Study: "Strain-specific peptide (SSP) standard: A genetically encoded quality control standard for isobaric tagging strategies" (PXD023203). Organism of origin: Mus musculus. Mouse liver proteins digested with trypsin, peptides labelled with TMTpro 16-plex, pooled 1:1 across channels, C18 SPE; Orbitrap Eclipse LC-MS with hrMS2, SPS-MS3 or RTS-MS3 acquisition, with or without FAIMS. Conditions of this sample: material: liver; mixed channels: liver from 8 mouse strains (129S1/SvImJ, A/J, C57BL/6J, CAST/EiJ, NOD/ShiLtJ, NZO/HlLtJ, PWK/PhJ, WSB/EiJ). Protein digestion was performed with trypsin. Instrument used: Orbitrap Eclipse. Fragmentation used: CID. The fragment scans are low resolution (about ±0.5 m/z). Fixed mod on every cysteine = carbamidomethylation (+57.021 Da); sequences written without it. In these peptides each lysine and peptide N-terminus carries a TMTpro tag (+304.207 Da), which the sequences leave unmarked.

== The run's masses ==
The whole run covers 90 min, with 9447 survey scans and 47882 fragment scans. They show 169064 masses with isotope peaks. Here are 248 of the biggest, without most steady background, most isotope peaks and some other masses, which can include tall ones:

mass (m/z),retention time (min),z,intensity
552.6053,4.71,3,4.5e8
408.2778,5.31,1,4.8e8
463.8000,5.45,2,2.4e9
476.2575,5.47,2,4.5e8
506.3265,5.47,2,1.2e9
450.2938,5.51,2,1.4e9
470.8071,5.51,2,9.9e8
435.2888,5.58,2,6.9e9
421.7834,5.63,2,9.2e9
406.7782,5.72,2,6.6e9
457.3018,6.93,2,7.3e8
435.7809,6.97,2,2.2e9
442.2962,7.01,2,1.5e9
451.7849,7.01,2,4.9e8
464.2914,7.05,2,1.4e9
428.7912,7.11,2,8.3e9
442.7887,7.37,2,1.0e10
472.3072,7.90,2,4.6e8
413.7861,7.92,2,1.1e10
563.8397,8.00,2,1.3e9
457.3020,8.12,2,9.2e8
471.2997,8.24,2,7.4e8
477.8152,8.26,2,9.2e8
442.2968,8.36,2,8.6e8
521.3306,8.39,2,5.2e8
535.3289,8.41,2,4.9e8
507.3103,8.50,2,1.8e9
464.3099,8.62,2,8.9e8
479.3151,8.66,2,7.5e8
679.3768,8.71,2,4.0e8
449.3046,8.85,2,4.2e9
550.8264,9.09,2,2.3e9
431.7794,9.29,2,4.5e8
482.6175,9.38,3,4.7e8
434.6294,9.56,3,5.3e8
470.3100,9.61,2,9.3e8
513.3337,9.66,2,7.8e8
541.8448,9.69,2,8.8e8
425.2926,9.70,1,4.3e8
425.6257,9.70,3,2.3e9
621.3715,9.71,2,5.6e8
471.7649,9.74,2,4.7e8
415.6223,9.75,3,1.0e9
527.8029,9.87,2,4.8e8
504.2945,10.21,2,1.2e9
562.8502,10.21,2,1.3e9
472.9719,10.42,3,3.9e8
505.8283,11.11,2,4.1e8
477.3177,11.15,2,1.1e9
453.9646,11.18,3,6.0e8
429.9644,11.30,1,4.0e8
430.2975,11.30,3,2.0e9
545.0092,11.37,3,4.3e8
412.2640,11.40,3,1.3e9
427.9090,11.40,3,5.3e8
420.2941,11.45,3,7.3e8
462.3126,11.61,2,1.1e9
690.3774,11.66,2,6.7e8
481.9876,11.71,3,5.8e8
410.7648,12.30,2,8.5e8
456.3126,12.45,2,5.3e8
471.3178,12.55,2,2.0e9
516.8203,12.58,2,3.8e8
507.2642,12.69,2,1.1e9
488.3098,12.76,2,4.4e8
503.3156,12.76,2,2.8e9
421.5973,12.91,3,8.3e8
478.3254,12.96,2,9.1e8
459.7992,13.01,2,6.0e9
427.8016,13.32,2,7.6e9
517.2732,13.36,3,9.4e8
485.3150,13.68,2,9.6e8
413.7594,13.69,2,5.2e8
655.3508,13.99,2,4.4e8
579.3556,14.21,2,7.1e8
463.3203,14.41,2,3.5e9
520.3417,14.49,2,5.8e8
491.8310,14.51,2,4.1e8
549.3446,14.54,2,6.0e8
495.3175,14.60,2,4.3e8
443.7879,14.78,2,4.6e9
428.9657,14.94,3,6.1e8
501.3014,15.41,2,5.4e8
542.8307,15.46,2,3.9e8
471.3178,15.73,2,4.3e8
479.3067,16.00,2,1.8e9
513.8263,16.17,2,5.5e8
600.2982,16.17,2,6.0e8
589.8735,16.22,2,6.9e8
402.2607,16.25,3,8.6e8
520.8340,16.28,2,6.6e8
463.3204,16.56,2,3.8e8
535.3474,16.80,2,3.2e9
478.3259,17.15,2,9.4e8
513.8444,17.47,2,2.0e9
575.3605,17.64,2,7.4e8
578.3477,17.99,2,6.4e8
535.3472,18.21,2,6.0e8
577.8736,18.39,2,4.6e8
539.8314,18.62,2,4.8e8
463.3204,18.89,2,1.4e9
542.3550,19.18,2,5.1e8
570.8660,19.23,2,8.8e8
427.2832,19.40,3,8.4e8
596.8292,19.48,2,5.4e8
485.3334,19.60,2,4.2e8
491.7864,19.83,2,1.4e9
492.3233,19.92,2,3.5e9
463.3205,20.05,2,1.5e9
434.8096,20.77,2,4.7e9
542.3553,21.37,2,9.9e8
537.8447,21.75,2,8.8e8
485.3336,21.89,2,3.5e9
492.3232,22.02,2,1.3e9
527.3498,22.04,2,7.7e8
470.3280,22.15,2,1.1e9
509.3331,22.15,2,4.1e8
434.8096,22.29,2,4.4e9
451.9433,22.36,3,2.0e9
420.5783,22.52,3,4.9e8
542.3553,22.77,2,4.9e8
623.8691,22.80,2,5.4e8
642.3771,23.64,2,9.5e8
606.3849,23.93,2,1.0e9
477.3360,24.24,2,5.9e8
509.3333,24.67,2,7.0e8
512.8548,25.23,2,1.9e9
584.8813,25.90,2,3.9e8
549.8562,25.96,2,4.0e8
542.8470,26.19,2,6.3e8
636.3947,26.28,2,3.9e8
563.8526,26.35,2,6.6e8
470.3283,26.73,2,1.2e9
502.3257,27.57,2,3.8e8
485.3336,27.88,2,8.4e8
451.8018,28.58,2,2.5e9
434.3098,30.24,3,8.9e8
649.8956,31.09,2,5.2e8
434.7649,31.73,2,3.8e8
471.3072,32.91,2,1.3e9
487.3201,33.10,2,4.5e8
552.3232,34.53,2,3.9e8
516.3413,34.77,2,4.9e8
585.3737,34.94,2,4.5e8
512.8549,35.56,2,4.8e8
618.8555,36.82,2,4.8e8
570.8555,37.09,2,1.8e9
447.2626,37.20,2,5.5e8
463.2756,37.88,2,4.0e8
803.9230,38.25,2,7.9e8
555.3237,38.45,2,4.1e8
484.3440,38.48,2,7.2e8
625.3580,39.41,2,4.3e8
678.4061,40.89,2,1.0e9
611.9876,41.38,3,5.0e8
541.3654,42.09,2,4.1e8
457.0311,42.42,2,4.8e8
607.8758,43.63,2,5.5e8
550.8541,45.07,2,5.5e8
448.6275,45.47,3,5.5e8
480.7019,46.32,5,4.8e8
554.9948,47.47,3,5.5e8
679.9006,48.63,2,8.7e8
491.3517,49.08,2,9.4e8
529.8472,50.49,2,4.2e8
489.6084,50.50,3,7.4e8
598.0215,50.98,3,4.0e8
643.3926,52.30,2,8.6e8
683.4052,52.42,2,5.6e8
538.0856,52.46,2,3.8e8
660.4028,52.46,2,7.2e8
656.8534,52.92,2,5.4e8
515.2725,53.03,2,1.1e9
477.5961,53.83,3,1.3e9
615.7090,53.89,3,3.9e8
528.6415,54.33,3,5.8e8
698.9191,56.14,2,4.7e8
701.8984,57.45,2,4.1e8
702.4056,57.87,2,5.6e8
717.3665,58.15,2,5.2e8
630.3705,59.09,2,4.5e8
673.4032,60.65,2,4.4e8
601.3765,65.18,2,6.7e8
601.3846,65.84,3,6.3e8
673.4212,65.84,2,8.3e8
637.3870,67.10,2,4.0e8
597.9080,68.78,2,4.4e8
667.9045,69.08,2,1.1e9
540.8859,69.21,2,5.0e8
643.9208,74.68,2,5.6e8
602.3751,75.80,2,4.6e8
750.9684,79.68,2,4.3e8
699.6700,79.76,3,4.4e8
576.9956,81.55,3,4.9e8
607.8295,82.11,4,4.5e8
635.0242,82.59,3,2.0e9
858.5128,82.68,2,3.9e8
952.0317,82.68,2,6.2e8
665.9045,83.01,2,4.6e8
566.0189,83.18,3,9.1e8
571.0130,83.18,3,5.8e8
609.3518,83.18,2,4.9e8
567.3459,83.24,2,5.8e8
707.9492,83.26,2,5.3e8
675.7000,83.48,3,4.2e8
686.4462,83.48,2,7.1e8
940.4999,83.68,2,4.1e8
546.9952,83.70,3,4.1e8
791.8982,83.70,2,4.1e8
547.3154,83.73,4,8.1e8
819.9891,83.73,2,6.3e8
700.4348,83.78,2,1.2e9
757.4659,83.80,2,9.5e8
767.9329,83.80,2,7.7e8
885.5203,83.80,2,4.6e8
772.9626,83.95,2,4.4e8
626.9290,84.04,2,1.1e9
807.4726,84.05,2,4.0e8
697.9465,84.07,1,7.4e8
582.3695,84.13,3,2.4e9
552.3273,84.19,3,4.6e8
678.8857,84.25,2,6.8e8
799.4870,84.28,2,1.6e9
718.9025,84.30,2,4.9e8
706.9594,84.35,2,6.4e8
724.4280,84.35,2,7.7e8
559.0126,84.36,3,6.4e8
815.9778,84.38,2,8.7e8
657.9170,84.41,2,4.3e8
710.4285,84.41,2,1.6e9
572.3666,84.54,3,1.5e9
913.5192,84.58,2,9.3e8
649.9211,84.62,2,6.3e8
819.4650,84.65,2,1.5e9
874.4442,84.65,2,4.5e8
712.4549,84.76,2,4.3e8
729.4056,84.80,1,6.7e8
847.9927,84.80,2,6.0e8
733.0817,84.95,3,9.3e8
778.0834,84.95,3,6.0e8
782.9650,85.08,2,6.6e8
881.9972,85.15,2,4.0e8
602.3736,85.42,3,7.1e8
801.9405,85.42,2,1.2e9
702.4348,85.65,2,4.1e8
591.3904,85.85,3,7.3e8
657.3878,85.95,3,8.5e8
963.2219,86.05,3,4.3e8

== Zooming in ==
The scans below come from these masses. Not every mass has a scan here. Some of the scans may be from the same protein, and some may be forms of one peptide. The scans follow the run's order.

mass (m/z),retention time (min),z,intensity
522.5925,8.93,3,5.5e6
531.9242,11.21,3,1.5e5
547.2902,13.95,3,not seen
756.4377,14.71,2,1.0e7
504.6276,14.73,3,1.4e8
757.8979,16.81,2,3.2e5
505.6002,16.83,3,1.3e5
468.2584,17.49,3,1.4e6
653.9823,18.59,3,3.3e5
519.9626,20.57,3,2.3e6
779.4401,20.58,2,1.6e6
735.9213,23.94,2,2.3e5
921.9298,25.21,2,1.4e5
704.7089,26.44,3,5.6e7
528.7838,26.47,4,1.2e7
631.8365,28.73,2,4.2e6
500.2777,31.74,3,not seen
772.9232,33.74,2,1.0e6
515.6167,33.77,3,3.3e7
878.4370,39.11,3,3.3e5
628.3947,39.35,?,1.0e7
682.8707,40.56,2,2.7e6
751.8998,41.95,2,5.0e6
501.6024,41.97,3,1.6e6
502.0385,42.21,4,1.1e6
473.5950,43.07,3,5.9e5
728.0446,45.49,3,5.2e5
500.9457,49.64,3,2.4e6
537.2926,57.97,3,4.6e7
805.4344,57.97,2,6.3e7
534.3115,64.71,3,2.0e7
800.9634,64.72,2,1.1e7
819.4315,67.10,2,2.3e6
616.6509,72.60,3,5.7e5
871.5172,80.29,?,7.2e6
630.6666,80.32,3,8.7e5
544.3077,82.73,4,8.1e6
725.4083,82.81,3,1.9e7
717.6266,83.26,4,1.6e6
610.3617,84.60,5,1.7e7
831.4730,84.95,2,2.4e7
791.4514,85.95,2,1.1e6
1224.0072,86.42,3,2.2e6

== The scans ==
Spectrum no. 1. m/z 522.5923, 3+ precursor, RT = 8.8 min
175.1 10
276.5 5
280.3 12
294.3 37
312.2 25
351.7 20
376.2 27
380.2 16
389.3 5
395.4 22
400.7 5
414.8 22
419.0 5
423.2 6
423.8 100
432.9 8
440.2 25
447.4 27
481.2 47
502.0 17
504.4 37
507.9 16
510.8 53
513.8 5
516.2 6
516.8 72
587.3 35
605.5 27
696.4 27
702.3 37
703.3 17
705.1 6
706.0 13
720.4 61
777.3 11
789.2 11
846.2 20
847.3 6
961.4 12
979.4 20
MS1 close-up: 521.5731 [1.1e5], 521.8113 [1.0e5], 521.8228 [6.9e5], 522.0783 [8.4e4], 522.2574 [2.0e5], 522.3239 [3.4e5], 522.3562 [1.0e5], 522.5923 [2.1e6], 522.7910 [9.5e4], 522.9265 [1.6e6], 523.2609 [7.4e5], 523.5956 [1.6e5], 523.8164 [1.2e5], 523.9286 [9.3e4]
What each peak is:
- 175.1: y1
- 312.2: y2
- 440.2: y3
- 587.3: y4
- 702.3: y5
- 351.7: y5²⁺
- 789.2: y6
- 395.4: y6²⁺
- 423.8: y7²⁺
- 961.4: y8
- 481.2: y8²⁺
- 376.2: b1
- 447.4: b2
- 504.4: b3
- 605.5: b4
- 720.4: b5
- 777.3: b6
- 389.3: b6²⁺
- 432.9: b7²⁺
- 979.4: b8
- 696.4: b11²⁺
- 423.2: y3-NH3
- 414.8: y7-H2O²⁺
- 380.2: b6-H2O²⁺
- 294.3: y4²⁺ or y2-H2O
- 516.8: precursor-H2O³⁺
- 703.3: y5 13C
Shortlist:
1. AAGTDGSDFQHR, 0.99
Source protein: Protein jagunal homolog 1 (Jagn1, Q5XKN4)

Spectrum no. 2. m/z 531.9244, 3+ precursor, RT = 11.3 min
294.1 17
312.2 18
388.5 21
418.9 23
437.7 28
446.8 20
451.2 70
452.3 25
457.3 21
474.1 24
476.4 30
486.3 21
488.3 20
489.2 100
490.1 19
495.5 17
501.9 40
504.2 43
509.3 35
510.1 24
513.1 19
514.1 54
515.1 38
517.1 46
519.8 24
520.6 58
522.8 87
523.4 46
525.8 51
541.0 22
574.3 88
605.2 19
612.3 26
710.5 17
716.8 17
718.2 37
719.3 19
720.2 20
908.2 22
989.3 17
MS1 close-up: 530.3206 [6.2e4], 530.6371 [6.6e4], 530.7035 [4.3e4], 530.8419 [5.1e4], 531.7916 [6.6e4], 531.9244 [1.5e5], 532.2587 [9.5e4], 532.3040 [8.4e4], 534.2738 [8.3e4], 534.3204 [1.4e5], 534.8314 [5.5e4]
Against scan 1, this peptide measures about 28.00 Da heavier. The peaks in common include scan 1's b4, b5 and y2. Moved by the same mass, divided by the ion's charge: scan 1's b7²⁺ to 446.8, b11²⁺ to 710.5, y8 to 989.3.
What each peak is:
- 312.2: y2
- 989.3: y8
- 574.3: y10²⁺
- 605.2: b4
- 720.2: b5
- 446.8: b7²⁺
- 710.5: b11²⁺
- 476.4: a3
- 294.1: y2-H2O or y4²⁺
- 437.7: y7²⁺ or b7-H2O²⁺
- 486.3: b3-H2O or y8-H2O²⁺
- 495.5: y8²⁺ or b8-H2O²⁺
- 504.2: b3 or b8²⁺
Shortlist:
1. AAGTDGS[Formyl]DFQHR, 0.75
Source protein: Protein jagunal homolog 1 (Jagn1, Q5XKN4), if the peptide is right

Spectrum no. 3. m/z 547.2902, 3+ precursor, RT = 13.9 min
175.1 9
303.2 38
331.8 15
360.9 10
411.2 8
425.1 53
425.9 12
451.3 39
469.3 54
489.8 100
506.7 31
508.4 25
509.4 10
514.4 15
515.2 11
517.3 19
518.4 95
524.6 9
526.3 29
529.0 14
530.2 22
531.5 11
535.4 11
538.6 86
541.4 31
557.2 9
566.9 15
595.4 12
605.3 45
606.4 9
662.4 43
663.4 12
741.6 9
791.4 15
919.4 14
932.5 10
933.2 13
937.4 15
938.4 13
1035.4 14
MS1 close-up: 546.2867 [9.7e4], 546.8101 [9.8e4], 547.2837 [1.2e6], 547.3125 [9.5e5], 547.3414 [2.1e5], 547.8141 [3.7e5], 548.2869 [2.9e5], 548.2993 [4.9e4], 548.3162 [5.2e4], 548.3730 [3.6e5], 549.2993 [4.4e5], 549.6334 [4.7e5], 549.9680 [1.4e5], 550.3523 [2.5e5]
What each peak is:
- 451.3: y1
- 508.4: y2
- 605.3: y3
- 303.2: y3²⁺
- 662.4: y4
- 331.8: y4²⁺
- 791.4: y5
- 557.2: b2
- 360.9: b3²⁺
- 425.1: b4²⁺
- 489.8: b5²⁺
- 1035.4: b6
- 518.4: b6²⁺
- 566.9: b7²⁺
- 595.4: b8²⁺
- 541.4: precursor-H2O³⁺
- 509.4: y2 13C
- 606.4: y3 13C
- 663.4: y4 13C
Shortlist:
1. S[Formyl]HYEEGPGK, 0.85
Source protein: Cytochrome c oxidase subunit 7C, mitochondrial (Cox7c, P17665)

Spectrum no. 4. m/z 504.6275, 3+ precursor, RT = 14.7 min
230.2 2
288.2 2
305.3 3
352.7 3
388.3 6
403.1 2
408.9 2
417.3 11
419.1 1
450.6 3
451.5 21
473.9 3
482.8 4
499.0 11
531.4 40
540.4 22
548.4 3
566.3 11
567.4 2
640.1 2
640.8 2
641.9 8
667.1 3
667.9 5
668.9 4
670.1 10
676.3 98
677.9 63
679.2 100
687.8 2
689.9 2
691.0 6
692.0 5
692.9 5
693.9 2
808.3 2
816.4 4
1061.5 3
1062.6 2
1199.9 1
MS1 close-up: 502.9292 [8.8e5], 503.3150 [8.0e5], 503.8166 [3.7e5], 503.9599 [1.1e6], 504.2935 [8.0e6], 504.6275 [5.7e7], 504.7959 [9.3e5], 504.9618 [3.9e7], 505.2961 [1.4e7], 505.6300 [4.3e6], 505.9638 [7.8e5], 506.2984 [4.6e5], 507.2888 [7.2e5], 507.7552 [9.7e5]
What each peak is:
- 451.5: y1
- 566.3: y2
- 679.2: y3
- 352.7: b3²⁺
- 417.3: b4²⁺
- 473.9: b5²⁺
- 1061.5: b6
- 531.4: b6²⁺
- 548.4: y2-H2O
- 816.4: b4-NH3
- 676.3: a3
- 567.4: y2 13C
- 1062.6: b6 13C
Shortlist:
1. NREELDK, 0.99
Source protein: Keratin, type I cytoskeletal 18 (Krt18, P05784) (or a close relative)

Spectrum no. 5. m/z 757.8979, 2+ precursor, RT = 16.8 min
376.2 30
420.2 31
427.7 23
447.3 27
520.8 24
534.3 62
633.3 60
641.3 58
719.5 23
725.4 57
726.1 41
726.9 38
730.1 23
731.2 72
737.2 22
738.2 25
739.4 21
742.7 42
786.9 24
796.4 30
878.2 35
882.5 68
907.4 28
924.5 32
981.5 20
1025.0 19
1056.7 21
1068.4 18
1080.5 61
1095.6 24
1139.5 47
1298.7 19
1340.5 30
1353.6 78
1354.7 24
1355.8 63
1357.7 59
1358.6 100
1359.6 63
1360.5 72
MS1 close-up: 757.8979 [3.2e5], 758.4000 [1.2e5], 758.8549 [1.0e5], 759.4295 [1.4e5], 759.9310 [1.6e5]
What each peak is:
- 719.5: y9
- 882.5: y10
- 981.5: y11
- 1068.4: y12
- 1139.5: y13
- 376.2: b1
- 447.3: b2
- 534.3: b3
- 633.3: b4
- 796.4: b5
- 924.5: b7
- 1340.5: b13
Shortlist:
1. AASVYAGAGGSGSR, 0.99
Source protein: Keratin, type I cytoskeletal 18 (Krt18, P05784) (or a close relative)

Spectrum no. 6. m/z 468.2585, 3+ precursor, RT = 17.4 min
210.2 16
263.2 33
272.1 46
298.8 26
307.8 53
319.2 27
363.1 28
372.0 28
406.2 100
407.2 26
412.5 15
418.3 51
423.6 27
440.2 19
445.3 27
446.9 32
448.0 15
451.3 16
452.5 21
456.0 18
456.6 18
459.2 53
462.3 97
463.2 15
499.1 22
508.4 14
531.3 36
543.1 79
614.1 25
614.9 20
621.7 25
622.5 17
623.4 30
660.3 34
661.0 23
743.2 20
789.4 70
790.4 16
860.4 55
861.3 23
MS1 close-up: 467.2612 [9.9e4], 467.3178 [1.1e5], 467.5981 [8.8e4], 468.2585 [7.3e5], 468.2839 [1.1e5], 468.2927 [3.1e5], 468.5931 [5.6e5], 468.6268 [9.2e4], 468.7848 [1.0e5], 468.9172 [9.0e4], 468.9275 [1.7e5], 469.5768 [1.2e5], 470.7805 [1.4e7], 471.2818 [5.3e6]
What each peak is:
- 319.2: y3
- 406.2: y4
- 272.1: y5²⁺
- 614.1: y6
- 307.8: y6²⁺
- 743.2: y7
- 372.0: y7²⁺
- 418.3: b1
- 531.3: b2
- 660.3: b3
- 789.4: b4
- 860.4: b5
- 499.1: b6²⁺
- 543.1: y5 or b7²⁺
- 462.3: precursor-H2O³⁺
- 407.2: y4 13C
- 790.4: b4 13C
- 861.3: b5 13C
Shortlist:
1. IIEEAHSSGR, 0.99
Source protein: Ethanolamine-phosphate phospho-lyase (Etnppl, Q8BWU8)

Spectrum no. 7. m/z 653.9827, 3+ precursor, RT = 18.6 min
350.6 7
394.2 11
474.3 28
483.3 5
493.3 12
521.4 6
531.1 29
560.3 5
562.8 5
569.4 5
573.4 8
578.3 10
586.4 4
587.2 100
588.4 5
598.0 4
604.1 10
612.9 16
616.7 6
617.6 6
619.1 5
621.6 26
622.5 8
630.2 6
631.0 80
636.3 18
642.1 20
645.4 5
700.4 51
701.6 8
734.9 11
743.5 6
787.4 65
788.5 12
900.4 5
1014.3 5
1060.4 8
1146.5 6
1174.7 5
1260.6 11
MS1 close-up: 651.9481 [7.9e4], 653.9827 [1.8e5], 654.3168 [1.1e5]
What each peak is:
- 474.3: y4
- 700.4: y6
- 350.6: y6²⁺
- 787.4: y7
- 394.2: y7²⁺
- 900.4: y8
- 1014.3: y10
- 1060.4: b11
- 531.1: b11²⁺
- 587.2: b12²⁺
- 1260.6: b13
- 631.0: b13²⁺
- 493.3: b10-H2O²⁺
- 578.3: b12-H2O²⁺
- 734.9: b15-H2O²⁺
- 788.5: y7 13C
Shortlist:
1. GDGPGGGGSGGLSPEPSDR, 0.90
Source protein: Starch-binding domain-containing protein 1 (Stbd1, Q8C7E7)

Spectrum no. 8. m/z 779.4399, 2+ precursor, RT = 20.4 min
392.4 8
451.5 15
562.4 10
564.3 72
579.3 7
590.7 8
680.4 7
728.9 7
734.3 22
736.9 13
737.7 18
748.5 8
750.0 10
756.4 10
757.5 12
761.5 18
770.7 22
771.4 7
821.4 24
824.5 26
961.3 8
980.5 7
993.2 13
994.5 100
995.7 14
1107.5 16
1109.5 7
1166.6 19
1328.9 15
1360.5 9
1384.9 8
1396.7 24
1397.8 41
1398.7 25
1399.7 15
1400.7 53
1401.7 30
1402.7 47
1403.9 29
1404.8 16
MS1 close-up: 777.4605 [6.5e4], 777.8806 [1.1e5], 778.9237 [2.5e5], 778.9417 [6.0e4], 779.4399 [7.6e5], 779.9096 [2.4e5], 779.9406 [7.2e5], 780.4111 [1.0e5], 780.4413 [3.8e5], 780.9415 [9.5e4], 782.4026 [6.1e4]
What each peak is:
- 579.3: y2
- 680.4: y3
- 824.5: y5
- 994.5: y7
- 1109.5: y8
- 1166.6: y9
- 392.4: b1
- 564.3: b3
- 734.3: b5
- 821.4: b6
- 1107.5: b9
- 961.3: b8-H2O
- 770.7: precursor-H2O²⁺
- 771.4: precursor-NH3²⁺
- 995.7: y7 13C
Shortlist:
1. SGDGLSGTQK, 0.99
Source protein: APOBEC1 complementation factor (A1cf, Q5YD48)

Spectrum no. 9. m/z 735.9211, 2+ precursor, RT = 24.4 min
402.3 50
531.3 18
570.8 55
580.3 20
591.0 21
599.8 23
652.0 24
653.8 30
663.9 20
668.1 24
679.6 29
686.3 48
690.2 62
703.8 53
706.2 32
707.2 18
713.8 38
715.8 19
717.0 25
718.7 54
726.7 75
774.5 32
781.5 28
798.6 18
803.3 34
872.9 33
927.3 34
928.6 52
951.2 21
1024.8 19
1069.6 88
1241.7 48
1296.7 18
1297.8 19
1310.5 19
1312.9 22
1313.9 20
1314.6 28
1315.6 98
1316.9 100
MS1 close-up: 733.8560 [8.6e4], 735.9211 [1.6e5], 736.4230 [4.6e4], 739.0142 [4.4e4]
What each peak is:
- 402.3: y3
- 531.3: y4
- 668.1: y5
- 781.5: y6
- 591.0: b3
- 690.2: b4
- 803.3: b5
- 1069.6: b7
- 1296.7: b9
- 726.7: precursor-H2O²⁺
Shortlist:
1. TNAVIHEVQR, 0.99
Source protein: Cytochrome P450 2D26 (Cyp2d26, Q8CIM7) (or a close relative)

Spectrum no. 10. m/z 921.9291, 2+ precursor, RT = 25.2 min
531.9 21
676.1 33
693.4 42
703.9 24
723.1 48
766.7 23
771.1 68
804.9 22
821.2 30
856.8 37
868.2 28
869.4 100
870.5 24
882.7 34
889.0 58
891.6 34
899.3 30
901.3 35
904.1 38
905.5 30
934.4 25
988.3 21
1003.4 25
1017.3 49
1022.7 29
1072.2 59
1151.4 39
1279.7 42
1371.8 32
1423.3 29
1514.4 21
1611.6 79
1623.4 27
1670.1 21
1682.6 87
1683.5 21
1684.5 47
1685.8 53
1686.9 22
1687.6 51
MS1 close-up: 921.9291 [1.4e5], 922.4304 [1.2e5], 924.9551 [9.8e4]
What each peak is:
- 821.2: y7
- 934.4: y8
- 723.1: b4
- 1151.4: b8
- 1611.6: b12
- 1003.4: y9-H2O
Shortlist:
1. SSDEVSLEESEDGR, 0.90
Source protein: FERM, ARHGEF and pleckstrin domain-containing protein 2 (Farp2, Q91VS8)

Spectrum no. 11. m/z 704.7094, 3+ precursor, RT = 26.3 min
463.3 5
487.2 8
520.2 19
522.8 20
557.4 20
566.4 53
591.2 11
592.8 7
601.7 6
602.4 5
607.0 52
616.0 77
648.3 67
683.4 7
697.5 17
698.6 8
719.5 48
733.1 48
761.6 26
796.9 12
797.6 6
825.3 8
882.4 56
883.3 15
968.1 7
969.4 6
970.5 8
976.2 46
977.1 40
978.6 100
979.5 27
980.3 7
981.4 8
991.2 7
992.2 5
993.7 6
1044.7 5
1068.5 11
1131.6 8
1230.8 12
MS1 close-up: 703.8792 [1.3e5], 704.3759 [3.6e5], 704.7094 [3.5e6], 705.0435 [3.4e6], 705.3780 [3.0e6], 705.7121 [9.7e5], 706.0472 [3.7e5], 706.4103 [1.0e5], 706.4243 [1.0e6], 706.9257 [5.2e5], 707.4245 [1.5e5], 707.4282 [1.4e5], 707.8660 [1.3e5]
Against scan 5, this peptide measures about 597.33 Da heavier. Shared peaks include scan 5's y10, y11 and y12. Moved by the same mass: that scan's b2 to 1044.7 (b8 here), b3 to 1131.6 (b9 here), b4 to 1230.8 (b10 here).
What each peak is:
- 463.3: y5
- 520.2: y6
- 591.2: y7
- 648.3: y8
- 882.4: y10
- 981.4: y11
- 1068.5: y12
- 487.2: b7²⁺
- 1044.7: b8
- 522.8: b8²⁺
- 1131.6: b9
- 566.4: b9²⁺
- 1230.8: b10
- 616.0: b10²⁺
- 697.5: b11²⁺
- 733.1: b12²⁺
- 761.6: b13²⁺
- 796.9: b14²⁺
- 825.3: b15²⁺
- 969.4: b19²⁺
- 557.4: b9-H2O²⁺
- 607.0: b10-H2O²⁺
- 719.5: y9 or y17-H2O²⁺
- 883.3: y10 13C
Shortlist:
1. VRPASSAASVYAGAGGSGSR, 0.99
Source protein: Keratin, type I cytoskeletal 18 (Krt18, P05784) (or a close relative)

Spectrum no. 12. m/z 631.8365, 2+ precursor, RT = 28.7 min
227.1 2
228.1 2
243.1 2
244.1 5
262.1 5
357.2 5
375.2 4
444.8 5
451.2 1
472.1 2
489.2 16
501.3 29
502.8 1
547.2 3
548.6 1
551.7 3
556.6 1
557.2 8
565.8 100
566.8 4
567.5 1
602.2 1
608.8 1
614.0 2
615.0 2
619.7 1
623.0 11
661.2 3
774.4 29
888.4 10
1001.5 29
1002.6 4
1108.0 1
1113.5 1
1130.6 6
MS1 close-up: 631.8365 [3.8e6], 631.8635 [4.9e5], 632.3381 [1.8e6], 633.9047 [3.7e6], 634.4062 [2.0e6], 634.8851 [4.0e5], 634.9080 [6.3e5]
What each peak is:
- 262.1: y2
- 375.2: y3
- 489.2: y4
- 547.2: b2
- 661.2: b3
- 774.4: b4
- 888.4: b5
- 1001.5: b6
- 1130.6: b7
- 244.1: y2-H2O
- 357.2: y3-H2O
- 472.1: y4-NH3
- 623.0: precursor-H2O²⁺
- 1002.6: b6 13C
Shortlist:
1. NQNINLEN, 0.99
Source protein: Keratin, type I cytoskeletal 18 (Krt18, P05784) (or a close relative)

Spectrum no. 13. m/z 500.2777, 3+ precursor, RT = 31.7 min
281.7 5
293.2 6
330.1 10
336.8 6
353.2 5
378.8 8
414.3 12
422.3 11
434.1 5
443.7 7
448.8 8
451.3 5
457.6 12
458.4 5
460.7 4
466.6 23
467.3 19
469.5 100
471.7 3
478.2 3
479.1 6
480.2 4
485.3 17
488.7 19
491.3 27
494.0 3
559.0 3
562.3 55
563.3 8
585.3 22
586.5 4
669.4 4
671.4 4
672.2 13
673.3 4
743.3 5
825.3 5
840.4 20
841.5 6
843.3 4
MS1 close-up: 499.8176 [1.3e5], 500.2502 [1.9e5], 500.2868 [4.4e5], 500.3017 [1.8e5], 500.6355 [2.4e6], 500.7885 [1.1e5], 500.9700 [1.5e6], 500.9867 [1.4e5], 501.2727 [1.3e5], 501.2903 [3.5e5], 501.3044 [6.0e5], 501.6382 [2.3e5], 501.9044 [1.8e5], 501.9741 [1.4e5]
What each peak is:
- 585.3: y5
- 293.2: y5²⁺
- 672.2: y6
- 336.8: y6²⁺
- 743.3: y7
- 840.4: y8
- 469.5: y9²⁺
- 434.1: b1
- 562.3: b2
- 330.1: b3²⁺
- 414.3: b5²⁺
- 457.6: b6²⁺
- 448.8: b6-H2O²⁺
- 563.3: b2 13C
- 586.5: y5 13C
- 673.3: y6 13C
- 841.5: y8 13C
Shortlist:
1. EQPPASPEALR, 0.99
Source protein: Proline dehydrogenase 1, mitochondrial (Prodh, Q9WU79)

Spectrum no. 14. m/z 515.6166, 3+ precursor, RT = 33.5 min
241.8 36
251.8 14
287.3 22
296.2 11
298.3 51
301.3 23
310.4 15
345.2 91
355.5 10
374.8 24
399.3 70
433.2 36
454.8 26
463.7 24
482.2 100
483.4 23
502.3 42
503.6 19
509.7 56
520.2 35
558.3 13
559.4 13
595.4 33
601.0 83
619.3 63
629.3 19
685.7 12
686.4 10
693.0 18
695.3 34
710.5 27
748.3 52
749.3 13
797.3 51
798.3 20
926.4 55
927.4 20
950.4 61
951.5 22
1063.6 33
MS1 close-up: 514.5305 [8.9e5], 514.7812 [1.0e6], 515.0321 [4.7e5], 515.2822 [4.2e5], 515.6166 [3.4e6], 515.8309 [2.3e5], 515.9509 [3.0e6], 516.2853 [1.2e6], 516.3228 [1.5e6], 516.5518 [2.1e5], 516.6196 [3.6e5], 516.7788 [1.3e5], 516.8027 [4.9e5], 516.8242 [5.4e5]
What each peak is:
- 345.2: y3
- 482.2: y4
- 241.8: y4²⁺
- 595.4: y5
- 298.3: y5²⁺
- 355.5: y6²⁺
- 797.3: y7
- 399.3: y7²⁺
- 926.4: y8
- 463.7: y8²⁺
- 433.2: b1
- 520.2: b2
- 619.3: b3
- 748.3: b4
- 374.8: b4²⁺
- 950.4: b6
- 1063.6: b7
- 601.0: b8²⁺
- 629.3: b9²⁺
- 685.7: b10²⁺
- 454.8: y8-H2O²⁺
- 509.7: precursor-H2O³⁺
- 483.4: y4 13C
- 749.3: b4 13C
- 798.3: y7 13C
- 927.4: y8 13C
- 951.5: b6 13C
Shortlist:
1. QSVESDIHGLR, 0.99
Source protein: Keratin, type I cytoskeletal 18 (Krt18, P05784) (or a close relative)

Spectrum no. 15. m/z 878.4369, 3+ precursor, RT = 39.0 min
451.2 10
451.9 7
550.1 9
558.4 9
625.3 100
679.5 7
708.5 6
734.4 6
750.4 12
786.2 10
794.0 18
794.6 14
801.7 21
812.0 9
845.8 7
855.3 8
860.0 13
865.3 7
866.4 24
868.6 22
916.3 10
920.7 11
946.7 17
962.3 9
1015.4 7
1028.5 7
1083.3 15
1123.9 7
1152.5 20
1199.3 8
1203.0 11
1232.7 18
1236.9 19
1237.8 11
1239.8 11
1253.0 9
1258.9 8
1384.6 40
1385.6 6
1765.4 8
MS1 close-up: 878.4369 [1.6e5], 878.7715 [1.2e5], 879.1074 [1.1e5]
What each peak is:
- 451.2: y1
- 679.5: y3
- 865.3: y5
- 1028.5: y6
- 1384.6: y10
- 750.4: y11²⁺
- 625.3: b7²⁺
- 920.7: b13²⁺
- 550.1: y2 or y7²⁺
- 1385.6: y10 13C
Shortlist:
1. YREDHEDPSTAYADEVK, 0.99
Source protein: Ethanolamine-phosphate phospho-lyase (Etnppl, Q8BWU8)

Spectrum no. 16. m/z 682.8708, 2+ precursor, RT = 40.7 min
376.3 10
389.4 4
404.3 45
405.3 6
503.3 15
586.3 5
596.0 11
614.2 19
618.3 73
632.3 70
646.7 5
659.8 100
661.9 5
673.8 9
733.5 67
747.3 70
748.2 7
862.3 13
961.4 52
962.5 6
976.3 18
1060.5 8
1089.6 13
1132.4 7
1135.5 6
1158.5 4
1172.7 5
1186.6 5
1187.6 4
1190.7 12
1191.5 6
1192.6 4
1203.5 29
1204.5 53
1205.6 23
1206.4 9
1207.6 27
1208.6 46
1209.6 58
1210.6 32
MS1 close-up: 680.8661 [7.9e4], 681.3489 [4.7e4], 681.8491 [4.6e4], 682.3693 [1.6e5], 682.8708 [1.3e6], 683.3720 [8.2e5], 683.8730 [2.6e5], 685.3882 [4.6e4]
What each peak is:
- 632.3: y5
- 747.3: y6
- 862.3: y7
- 961.4: y8
- 404.3: b1
- 618.3: b3
- 733.5: b4
- 1089.6: b7
- 1190.7: b8
- 1172.7: b8-H2O
- 376.3: a1
- 503.3: y4 or b2
- 673.8: precursor-H2O²⁺
- 405.3: b1 13C
- 748.2: y6 13C
- 962.5: y8 13C
Shortlist:
1. VVDDT[Formyl]NITR, 0.85
Source protein: Keratin, type I cytoskeletal 18 (Krt18, P05784) (or a close relative)

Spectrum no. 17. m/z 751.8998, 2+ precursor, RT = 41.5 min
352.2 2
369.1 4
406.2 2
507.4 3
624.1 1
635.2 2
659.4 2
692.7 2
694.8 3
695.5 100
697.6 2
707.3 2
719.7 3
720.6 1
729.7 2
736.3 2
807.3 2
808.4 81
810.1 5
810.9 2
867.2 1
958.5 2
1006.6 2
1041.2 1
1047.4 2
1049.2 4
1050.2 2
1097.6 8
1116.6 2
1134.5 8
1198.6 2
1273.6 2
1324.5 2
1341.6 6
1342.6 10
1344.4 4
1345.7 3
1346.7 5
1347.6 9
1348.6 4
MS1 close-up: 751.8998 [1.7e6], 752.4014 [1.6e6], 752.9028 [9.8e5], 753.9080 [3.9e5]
What each peak is:
- 369.1: y3
- 695.5: y6
- 1097.6: y9
- 406.2: b1
- 507.4: b2
- 808.4: b4
- 1006.6: b6
- 1134.5: b7
- 1116.6: b7-H2O
Shortlist:
1. TTWDPTQPPR, 0.99
Source protein: a variant or close relative of Cytochrome P450 2D26 (Cyp2d26, Q8CIM7)

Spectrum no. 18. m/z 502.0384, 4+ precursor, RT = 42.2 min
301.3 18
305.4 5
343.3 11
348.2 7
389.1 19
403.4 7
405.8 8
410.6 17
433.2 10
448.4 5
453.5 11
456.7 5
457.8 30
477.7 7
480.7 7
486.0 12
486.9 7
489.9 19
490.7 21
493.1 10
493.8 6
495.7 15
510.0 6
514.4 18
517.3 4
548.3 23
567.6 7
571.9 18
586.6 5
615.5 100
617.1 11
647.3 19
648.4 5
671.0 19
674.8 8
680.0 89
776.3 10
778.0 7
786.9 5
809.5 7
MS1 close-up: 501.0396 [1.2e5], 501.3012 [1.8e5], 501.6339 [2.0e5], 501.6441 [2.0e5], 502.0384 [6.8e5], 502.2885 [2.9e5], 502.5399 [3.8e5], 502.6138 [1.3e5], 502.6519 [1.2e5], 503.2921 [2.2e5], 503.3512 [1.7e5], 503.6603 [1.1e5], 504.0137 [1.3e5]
What each peak is:
- 457.8: y5²⁺
- 514.4: y6²⁺
- 343.3: y6³⁺
- 571.9: y7²⁺
- 615.5: y8²⁺
- 410.6: y8³⁺
- 680.0: y9²⁺
- 786.9: y11²⁺
- 433.2: b1
- 548.3: b2
- 647.3: b3
- 776.3: b4
- 489.9: b6²⁺
- 671.0: y9-H2O²⁺
- 648.4: b3 13C
Shortlist:
1. QS[Formyl]VESDIHGLRK, 0.90
Source protein: Keratin, type I cytoskeletal 18 (Krt18, P05784) (or a close relative)

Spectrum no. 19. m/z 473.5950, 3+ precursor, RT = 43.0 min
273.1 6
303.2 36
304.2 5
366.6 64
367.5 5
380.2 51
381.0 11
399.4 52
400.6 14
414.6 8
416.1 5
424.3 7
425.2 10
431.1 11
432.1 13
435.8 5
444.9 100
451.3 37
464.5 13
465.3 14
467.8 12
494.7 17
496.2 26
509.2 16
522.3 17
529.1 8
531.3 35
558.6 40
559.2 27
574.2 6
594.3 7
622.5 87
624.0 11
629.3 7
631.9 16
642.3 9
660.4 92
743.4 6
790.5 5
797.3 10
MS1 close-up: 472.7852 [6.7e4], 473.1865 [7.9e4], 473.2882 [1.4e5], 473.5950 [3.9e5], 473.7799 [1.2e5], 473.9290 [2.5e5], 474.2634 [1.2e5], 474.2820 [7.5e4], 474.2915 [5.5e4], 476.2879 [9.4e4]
What each peak is:
- 303.2: y2
- 432.1: y3
- 531.3: y4
- 660.4: y5
- 797.3: y6
- 399.4: y6²⁺
- 529.1: y8²⁺
- 509.2: b2
- 622.5: b3
- 380.2: b4²⁺
- 444.9: b5²⁺
- 494.7: b6²⁺
- 558.6: b7²⁺
- 435.8: b5-H2O²⁺
- 594.3: a3
- 467.8: precursor-H2O³⁺
Shortlist:
1. GFLHEVEQR, 0.99
Source protein: FERM, ARHGEF and pleckstrin domain-containing protein 2 (Farp2, Q91VS8)

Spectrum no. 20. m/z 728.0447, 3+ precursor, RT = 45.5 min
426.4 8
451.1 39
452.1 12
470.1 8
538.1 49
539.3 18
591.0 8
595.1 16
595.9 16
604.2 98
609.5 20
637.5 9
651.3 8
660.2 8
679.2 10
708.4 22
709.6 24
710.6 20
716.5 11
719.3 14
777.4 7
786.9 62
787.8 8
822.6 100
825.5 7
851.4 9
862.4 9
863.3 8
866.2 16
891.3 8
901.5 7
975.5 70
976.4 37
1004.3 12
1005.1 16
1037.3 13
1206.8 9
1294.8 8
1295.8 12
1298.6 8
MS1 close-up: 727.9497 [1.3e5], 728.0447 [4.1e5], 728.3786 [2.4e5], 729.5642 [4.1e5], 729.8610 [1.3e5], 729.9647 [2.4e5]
What each peak is:
- 451.1: y1
- 538.1: y2
- 851.4: y5
- 426.4: y5²⁺
- 604.2: y8²⁺
- 660.2: y9²⁺
- 862.4: b5
- 975.5: b6
- 786.9: b11²⁺
- 822.6: b12²⁺
- 866.2: b13²⁺
- 719.3: y4-H2O
- 651.3: y9-H2O²⁺
- 452.1: y1 13C
- 539.3: y2 13C
- 976.4: b6 13C
Shortlist:
1. TDDPELPEENQASK as its M+1 isotope, 0.90
Source protein: Complement C5 (C5, P06684)

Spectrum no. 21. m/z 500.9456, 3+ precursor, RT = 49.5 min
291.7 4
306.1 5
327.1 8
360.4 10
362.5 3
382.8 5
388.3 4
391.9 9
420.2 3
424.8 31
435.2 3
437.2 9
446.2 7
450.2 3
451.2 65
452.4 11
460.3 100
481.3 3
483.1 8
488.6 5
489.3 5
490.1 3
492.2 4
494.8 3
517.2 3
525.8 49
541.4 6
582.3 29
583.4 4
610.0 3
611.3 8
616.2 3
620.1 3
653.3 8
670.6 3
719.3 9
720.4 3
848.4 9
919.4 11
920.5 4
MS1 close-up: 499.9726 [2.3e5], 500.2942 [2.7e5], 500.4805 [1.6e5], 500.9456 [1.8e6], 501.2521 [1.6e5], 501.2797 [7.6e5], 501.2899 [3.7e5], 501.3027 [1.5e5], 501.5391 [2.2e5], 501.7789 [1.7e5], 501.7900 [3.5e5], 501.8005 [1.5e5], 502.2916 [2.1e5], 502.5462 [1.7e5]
What each peak is:
- 451.2: y1
- 582.3: y2
- 291.7: y2²⁺
- 653.3: y3
- 327.1: y3²⁺
- 391.9: y4²⁺
- 620.1: b3
- 719.3: b4
- 360.4: b4²⁺
- 848.4: b5
- 424.8: b5²⁺
- 919.4: b6
- 460.3: b6²⁺
- 525.8: b7²⁺
- 452.4: y1 13C
- 583.4: y2 13C
- 720.4: b4 13C
- 920.5: b6 13C
Shortlist:
1. EDAVEAMK, 0.99
Source protein: APOBEC1 complementation factor (A1cf, Q5YD48)

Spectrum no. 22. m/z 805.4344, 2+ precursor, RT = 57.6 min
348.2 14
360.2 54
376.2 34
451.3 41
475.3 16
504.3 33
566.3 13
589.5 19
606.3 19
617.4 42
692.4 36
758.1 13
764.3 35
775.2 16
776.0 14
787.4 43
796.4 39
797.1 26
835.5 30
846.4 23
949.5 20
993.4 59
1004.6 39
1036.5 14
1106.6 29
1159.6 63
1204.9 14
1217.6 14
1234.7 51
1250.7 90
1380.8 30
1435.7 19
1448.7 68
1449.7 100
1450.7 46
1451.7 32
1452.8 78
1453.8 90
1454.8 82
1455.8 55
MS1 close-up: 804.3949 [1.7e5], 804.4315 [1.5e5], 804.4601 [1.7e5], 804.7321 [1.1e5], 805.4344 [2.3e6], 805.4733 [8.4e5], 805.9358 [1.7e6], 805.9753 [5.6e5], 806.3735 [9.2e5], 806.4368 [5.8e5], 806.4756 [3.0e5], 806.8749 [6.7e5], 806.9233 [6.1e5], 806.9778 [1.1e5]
What each peak is:
- 360.2: y3
- 475.3: y4
- 846.4: y8
- 993.4: y9
- 1106.6: y10
- 1234.7: y11
- 376.2: b1
- 504.3: b2
- 617.4: b3
- 835.5: b5
- 949.5: b6
- 1036.5: b7
- 1250.7: b9
- 1435.7: b11
- 1217.6: y11-NH3
- 348.2: a1
- 589.5: a3
- 796.4: precursor-H2O²⁺
Shortlist:
1. AQIFANSVDNAR, 0.99
Source protein: Keratin, type I cytoskeletal 18 (Krt18, P05784) (or a close relative)

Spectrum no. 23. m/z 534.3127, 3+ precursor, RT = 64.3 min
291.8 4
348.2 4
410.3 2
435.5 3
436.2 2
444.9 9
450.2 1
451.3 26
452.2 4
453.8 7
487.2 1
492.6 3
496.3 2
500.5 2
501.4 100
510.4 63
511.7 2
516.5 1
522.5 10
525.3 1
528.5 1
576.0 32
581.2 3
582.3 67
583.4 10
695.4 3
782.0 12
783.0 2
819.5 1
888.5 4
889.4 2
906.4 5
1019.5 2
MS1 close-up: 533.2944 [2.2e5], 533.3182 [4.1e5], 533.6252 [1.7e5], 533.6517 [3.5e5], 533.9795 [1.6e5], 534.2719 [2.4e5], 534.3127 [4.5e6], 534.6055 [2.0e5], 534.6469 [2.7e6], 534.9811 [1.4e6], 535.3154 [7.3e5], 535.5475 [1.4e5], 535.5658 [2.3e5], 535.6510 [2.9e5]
What each peak is:
- 451.3: y1
- 582.3: y2
- 291.8: y2²⁺
- 695.4: y3
- 435.5: y5²⁺
- 906.4: b6
- 453.8: b6²⁺
- 1019.5: b7
- 510.4: b7²⁺
- 576.0: b8²⁺
- 888.5: b6-H2O
- 444.9: b6-H2O²⁺
- 501.4: b7-H2O²⁺
- 452.2: y1 13C
- 583.4: y2 13C
Shortlist:
1. ALENSSIMK, 0.99
Source protein: Proline dehydrogenase 1, mitochondrial (Prodh, Q9WU79)

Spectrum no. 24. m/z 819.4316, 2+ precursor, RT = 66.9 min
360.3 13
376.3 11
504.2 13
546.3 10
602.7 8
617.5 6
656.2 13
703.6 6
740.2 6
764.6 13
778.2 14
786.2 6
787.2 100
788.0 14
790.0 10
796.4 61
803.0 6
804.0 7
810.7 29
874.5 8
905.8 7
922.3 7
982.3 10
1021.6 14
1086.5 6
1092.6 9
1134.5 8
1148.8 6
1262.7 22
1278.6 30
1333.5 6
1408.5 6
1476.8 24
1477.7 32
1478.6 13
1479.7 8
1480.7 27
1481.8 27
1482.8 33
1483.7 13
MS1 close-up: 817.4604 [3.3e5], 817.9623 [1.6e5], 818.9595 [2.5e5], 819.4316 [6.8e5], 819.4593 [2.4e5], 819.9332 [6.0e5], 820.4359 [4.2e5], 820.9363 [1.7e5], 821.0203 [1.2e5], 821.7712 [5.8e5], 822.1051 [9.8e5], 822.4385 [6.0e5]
Compared with scan 22, the neutral mass is about 27.99 Da heavier. Shared peaks include scan 22's b1, b2, b3 and y3. Shifted by that mass: that scan's b9 to 1278.6, y8 to 874.5, y9 to 1021.6, y10 to 1134.5, y11 to 1262.7.
What each peak is:
- 360.3: y3
- 874.5: y8
- 1021.6: y9
- 1134.5: y10
- 1262.7: y11
- 376.3: b1
- 504.2: b2
- 617.5: b3
- 764.6: b4
- 1278.6: b9
- 810.7: precursor-H2O²⁺
Shortlist:
1. AQIFANS[Formyl]VDNAR, 0.80
Source protein: Keratin, type I cytoskeletal 18 (Krt18, P05784) (or a close relative), if the peptide is right

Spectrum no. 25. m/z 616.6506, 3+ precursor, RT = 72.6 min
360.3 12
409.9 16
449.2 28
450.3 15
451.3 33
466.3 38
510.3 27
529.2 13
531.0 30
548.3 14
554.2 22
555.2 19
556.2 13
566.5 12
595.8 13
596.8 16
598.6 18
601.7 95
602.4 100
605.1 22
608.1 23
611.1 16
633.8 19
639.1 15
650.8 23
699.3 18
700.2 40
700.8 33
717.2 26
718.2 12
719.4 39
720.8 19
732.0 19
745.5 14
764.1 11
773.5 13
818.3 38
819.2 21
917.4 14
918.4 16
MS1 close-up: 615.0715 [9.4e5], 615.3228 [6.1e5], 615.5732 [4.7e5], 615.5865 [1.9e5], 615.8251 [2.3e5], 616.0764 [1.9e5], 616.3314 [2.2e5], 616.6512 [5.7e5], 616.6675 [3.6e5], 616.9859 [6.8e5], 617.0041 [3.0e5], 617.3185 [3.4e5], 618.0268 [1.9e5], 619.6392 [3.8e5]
What each peak is:
- 554.2: y5
- 717.2: y6
- 917.4: y8
- 719.4: b4
- 818.3: b5
- 466.3: b6²⁺
- 531.0: b7²⁺
- 566.5: b8²⁺
- 773.5: b12²⁺
- 699.3: y6-H2O
- 360.3: y3 or b4²⁺
- 718.2: y6 13C
- 819.2: b5 13C
Shortlist:
1. PADMVIEAYGHGQR, 0.99
Source protein: Pyridoxal phosphate homeostasis protein (Plpbp, Q9Z2Y8)

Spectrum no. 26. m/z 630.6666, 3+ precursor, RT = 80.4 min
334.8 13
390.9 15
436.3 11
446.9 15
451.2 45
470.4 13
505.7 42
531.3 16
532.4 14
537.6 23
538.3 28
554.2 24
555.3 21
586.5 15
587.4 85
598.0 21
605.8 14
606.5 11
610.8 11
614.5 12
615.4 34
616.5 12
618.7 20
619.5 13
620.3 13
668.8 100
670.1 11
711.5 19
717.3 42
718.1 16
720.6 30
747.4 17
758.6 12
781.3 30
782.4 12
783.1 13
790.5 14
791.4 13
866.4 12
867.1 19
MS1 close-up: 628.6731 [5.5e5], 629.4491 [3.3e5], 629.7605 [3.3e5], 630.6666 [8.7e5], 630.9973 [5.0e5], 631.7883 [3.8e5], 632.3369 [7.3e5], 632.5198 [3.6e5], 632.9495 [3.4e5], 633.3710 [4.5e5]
What each peak is:
- 531.3: y4
- 334.8: y5²⁺
- 781.3: y6
- 598.0: y10²⁺
- 436.3: b1
- 505.7: b6²⁺
- 782.4: y6 13C
Shortlist:
1. MPYT[Formyl]NAVIHEVQR, 0.35
Source protein: Cytochrome P450 2D26 (Cyp2d26, Q8CIM7) (or a close relative), if the peptide is right

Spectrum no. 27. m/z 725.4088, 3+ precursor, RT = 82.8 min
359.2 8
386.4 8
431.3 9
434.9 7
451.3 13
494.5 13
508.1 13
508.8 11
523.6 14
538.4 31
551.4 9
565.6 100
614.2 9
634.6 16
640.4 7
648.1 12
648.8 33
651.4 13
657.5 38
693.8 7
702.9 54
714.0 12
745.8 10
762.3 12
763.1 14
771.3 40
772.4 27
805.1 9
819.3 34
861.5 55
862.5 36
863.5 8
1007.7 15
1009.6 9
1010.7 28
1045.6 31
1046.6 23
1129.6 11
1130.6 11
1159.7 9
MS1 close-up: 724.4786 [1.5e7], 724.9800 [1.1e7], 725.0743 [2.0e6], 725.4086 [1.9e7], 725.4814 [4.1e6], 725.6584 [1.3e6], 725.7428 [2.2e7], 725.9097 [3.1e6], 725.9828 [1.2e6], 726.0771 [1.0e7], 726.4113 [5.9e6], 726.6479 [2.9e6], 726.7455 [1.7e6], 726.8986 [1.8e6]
What each peak is:
- 451.3: y1
- 538.4: y2
- 651.4: y3
- 861.5: y5
- 431.3: y5²⁺
- 1045.6: y7
- 523.6: y7²⁺
- 1159.7: y8
- 702.9: y10²⁺
- 386.4: b4²⁺
- 434.9: b5²⁺
- 1129.6: b7
- 565.6: b7²⁺
- 614.2: b8²⁺
- 657.5: b9²⁺
- 762.3: b11²⁺
- 819.3: b12²⁺
- 648.8: b9-H2O²⁺ or b9-NH3²⁺
- 771.3: y11²⁺ or b4
- 1046.6: y7 13C
Shortlist:
1. EAEHPFNPSPLLSK, 0.99
Source protein: Cytochrome P450 2D26 (Cyp2d26, Q8CIM7)

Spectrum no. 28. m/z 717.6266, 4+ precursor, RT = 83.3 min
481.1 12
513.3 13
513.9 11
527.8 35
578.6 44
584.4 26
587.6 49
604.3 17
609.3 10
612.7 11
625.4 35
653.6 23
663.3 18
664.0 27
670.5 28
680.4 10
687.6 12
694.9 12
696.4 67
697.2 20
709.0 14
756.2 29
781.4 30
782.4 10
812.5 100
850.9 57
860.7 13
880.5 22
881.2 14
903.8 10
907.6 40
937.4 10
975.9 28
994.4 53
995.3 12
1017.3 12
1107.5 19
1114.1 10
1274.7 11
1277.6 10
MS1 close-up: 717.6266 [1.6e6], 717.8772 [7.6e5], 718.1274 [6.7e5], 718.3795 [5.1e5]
What each peak is:
- 609.3: y5
- 680.4: y6
- 781.4: y7
- 880.5: y8
- 994.4: y9
- 1107.5: y10
- 850.9: y16²⁺
- 907.6: y17²⁺
- 975.9: y18²⁺
- 527.8: b7²⁺
- 584.4: b8²⁺
- 812.5: b13²⁺
- 881.2: b14²⁺
- 587.6: b14³⁺
- 937.4: b15²⁺
- 625.4: b15³⁺
- 696.4: b17³⁺
- 513.3: a2
- 663.3: y6-NH3 or b16³⁺
- 670.5: b10²⁺ or y12-H2O²⁺
- 782.4: y7 13C
- 995.3: y9 13C
Shortlist:
1. HVVGYGHLGDGNLHLNVTAEAFSR, 0.99
Source protein: D-2-hydroxyglutarate dehydrogenase, mitochondrial (D2hgdh, Q8CIM3)

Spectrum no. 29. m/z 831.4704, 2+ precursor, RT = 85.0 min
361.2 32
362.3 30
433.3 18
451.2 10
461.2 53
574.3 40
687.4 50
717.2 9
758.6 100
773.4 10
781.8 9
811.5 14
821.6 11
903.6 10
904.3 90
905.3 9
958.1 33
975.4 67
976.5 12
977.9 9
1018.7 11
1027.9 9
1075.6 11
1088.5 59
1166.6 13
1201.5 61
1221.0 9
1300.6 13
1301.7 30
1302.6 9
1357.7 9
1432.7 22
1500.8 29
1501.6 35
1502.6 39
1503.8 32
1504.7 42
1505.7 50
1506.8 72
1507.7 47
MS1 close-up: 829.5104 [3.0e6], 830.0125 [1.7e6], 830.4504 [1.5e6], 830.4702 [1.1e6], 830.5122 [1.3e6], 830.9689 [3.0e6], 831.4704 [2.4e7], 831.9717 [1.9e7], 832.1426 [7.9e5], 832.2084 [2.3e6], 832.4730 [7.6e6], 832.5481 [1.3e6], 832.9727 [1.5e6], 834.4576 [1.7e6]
What each peak is:
- 361.2: y2
- 904.3: y7
- 975.4: y8
- 1088.5: y9
- 1201.5: y10
- 1300.6: y11
- 461.2: b2
- 574.3: b3
- 687.4: b4
- 758.6: b5
- 1018.7: b7
- 1075.6: b8
- 1301.7: b10
- 433.3: a2
- 905.3: y7 13C
- 976.5: y8 13C
- 1302.6: b10 13C
Shortlist:
1. GVILAPYGPEWR, 0.99
Source protein: Cytochrome P450 2D26 (Cyp2d26, Q8CIM7)

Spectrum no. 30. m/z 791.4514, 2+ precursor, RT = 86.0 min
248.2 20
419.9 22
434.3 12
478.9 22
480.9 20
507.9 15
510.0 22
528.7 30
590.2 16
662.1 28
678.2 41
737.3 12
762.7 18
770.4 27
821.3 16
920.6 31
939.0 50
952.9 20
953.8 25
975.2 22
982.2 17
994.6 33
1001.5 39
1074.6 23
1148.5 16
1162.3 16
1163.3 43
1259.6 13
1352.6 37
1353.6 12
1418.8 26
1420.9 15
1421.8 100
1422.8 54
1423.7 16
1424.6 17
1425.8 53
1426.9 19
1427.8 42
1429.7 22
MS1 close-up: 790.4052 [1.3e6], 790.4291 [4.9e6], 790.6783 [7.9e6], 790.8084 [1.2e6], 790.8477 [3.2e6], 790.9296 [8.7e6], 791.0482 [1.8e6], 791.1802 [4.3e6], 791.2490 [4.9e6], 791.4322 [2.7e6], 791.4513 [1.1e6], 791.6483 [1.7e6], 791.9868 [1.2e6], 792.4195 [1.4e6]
What each peak is:
- 507.9: y3
- 821.3: y6
- 920.6: y7
- 1162.3: y9
- 419.9: b1
- 662.1: b3
- 975.2: b6
- 1074.6: b7
- 590.2: y4-NH3
Shortlist:
1. DLEVITVWFR, 0.90
Source protein: FERM, ARHGEF and pleckstrin domain-containing protein 2 (Farp2, Q91VS8)

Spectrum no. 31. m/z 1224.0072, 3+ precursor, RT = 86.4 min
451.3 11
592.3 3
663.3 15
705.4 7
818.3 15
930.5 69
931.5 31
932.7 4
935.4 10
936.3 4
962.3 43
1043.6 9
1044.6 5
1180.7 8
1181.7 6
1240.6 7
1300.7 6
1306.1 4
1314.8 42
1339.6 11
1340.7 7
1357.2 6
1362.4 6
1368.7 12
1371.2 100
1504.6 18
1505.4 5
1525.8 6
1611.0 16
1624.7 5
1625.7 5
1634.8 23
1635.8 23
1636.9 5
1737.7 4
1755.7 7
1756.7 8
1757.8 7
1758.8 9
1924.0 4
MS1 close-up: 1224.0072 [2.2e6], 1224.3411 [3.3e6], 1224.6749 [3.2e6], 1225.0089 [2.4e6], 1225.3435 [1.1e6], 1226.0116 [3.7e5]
What each peak is:
- 451.3: y1
- 663.3: y3
- 930.5: y6
- 1043.6: y7
- 1180.7: y8
- 1634.8: y12
- 818.3: y12²⁺
- 935.4: b6
- 1240.6: b9
- 1339.6: b10
- 1525.8: b12
- 1624.7: b13
- 962.3: b16²⁺
- 1371.2: b23²⁺
- 1504.6: b26²⁺
- 1368.7: y23²⁺ or a11
- 931.5: y6 13C
- 936.3: b6 13C
- 1044.6: y7 13C
- 1181.7: y8 13C
- 1340.7: b10 13C
- 1625.7: b13 13C
- 1635.8: y12 13C
Shortlist:
1. ESLGEDTGFVGEVLNAIPMLLHIPGLPDK, 0.90
Source protein: Cytochrome P450 2D26 (Cyp2d26, Q8CIM7)

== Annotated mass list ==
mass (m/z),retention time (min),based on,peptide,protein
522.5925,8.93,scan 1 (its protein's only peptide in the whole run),AAGTDGSDFQHR,Jagn1 (rests on one peptide)
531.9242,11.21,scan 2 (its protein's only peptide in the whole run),AAGTDGS[Formyl]DFQHR (uncertain),"Jagn1, if the peptide is right (rests on one peptide)"
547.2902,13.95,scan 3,S[Formyl]HYEEGPGK,Cox7c
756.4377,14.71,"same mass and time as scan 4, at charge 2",NREELDK,Krt18 (or a close relative)
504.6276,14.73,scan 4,NREELDK,Krt18 (or a close relative)
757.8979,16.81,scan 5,AASVYAGAGGSGSR,Krt18 (or a close relative)
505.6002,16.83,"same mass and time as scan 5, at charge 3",AASVYAGAGGSGSR,Krt18 (or a close relative)
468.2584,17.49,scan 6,IIEEAHSSGR,Etnppl
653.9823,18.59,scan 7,GDGPGGGGSGGLSPEPSDR,Stbd1
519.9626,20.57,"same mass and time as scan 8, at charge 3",SGDGLSGTQK,A1cf
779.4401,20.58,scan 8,SGDGLSGTQK,A1cf
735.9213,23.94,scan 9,TNAVIHEVQR,Cyp2d26 (or a close relative)
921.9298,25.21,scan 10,SSDEVSLEESEDGR,Farp2
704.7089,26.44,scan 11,VRPASSAASVYAGAGGSGSR,Krt18 (or a close relative)
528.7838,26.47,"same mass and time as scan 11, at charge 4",VRPASSAASVYAGAGGSGSR,Krt18 (or a close relative)
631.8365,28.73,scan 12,NQNINLEN,Krt18 (or a close relative)
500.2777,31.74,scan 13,EQPPASPEALR,Prodh
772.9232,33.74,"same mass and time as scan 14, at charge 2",QSVESDIHGLR,Krt18 (or a close relative)
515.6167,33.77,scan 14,QSVESDIHGLR,Krt18 (or a close relative)
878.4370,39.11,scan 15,YREDHEDPSTAYADEVK,Etnppl
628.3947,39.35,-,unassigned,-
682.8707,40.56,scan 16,VVDDT[Formyl]NITR,Krt18 (or a close relative)
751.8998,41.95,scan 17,TTWDPTQPPR,a variant or close relative of Cyp2d26
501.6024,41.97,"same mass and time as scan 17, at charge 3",TTWDPTQPPR,a variant or close relative of Cyp2d26
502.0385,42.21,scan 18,QS[Formyl]VESDIHGLRK,Krt18 (or a close relative)
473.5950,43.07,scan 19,GFLHEVEQR,Farp2
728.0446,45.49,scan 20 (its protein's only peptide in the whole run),TDDPELPEENQASK as its M+1 isotope,C5 (rests on one peptide)
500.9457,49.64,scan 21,EDAVEAMK,A1cf
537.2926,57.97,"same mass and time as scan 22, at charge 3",AQIFANSVDNAR,Krt18 (or a close relative)
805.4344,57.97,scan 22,AQIFANSVDNAR,Krt18 (or a close relative)
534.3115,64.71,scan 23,ALENSSIMK,Prodh
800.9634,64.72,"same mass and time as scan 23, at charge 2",ALENSSIMK,Prodh
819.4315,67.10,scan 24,AQIFANS[Formyl]VDNAR (uncertain),"Krt18 (or a close relative), if the peptide is right"
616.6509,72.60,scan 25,PADMVIEAYGHGQR,Plpbp
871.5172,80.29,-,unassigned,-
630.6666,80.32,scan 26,MPYT[Formyl]NAVIHEVQR (only a guess),"Cyp2d26 (or a close relative), if the peptide is right"
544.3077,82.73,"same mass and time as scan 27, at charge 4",EAEHPFNPSPLLSK,Cyp2d26
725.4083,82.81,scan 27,EAEHPFNPSPLLSK,Cyp2d26
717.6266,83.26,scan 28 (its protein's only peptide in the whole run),HVVGYGHLGDGNLHLNVTAEAFSR,D2hgdh (rests on one peptide)
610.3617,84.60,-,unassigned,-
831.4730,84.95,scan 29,GVILAPYGPEWR,Cyp2d26
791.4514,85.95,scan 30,DLEVITVWFR,Farp2
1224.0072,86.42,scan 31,ESLGEDTGFVGEVLNAIPMLLHIPGLPDK,Cyp2d26

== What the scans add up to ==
- Scans 4, 5, 11, 12, 14, 16, 18 and 22: 8 peptides of Keratin, type I cytoskeletal 18 (Krt18, P05784). These scans cover residues 27-46, 131-142, 169-189, 256-262 and 308-315 of its 423 residues. 1 of the peptides could also come from a close relative. Scan 24 may belong here too.
- Scans 6 and 15: 2 peptides of Ethanolamine-phosphate phospho-lyase (Etnppl, Q8BWU8). These scans cover residues 178-194 and 196-205 of its 499 residues.
- Scans 8 and 21: 2 peptides of APOBEC1 complementation factor (A1cf, Q5YD48). These scans cover residues 7-16 and 277-284 of its 595 residues.
- Scans 9, 17, 27, 29 and 31: 5 peptides of Cytochrome P450 2D26 (Cyp2d26, Q8CIM7) or of its close relatives. Scan 26 may belong here too.
- Scans 10, 19 and 30: 3 peptides of FERM, ARHGEF and pleckstrin domain-containing protein 2 (Farp2, Q91VS8). These scans cover residues 556-565, 595-603 and 879-892 of its 1065 residues.
- Scans 13 and 23: 2 peptides of Proline dehydrogenase 1, mitochondrial (Prodh, Q9WU79). These scans cover residues 27-37 and 564-572 of its 599 residues.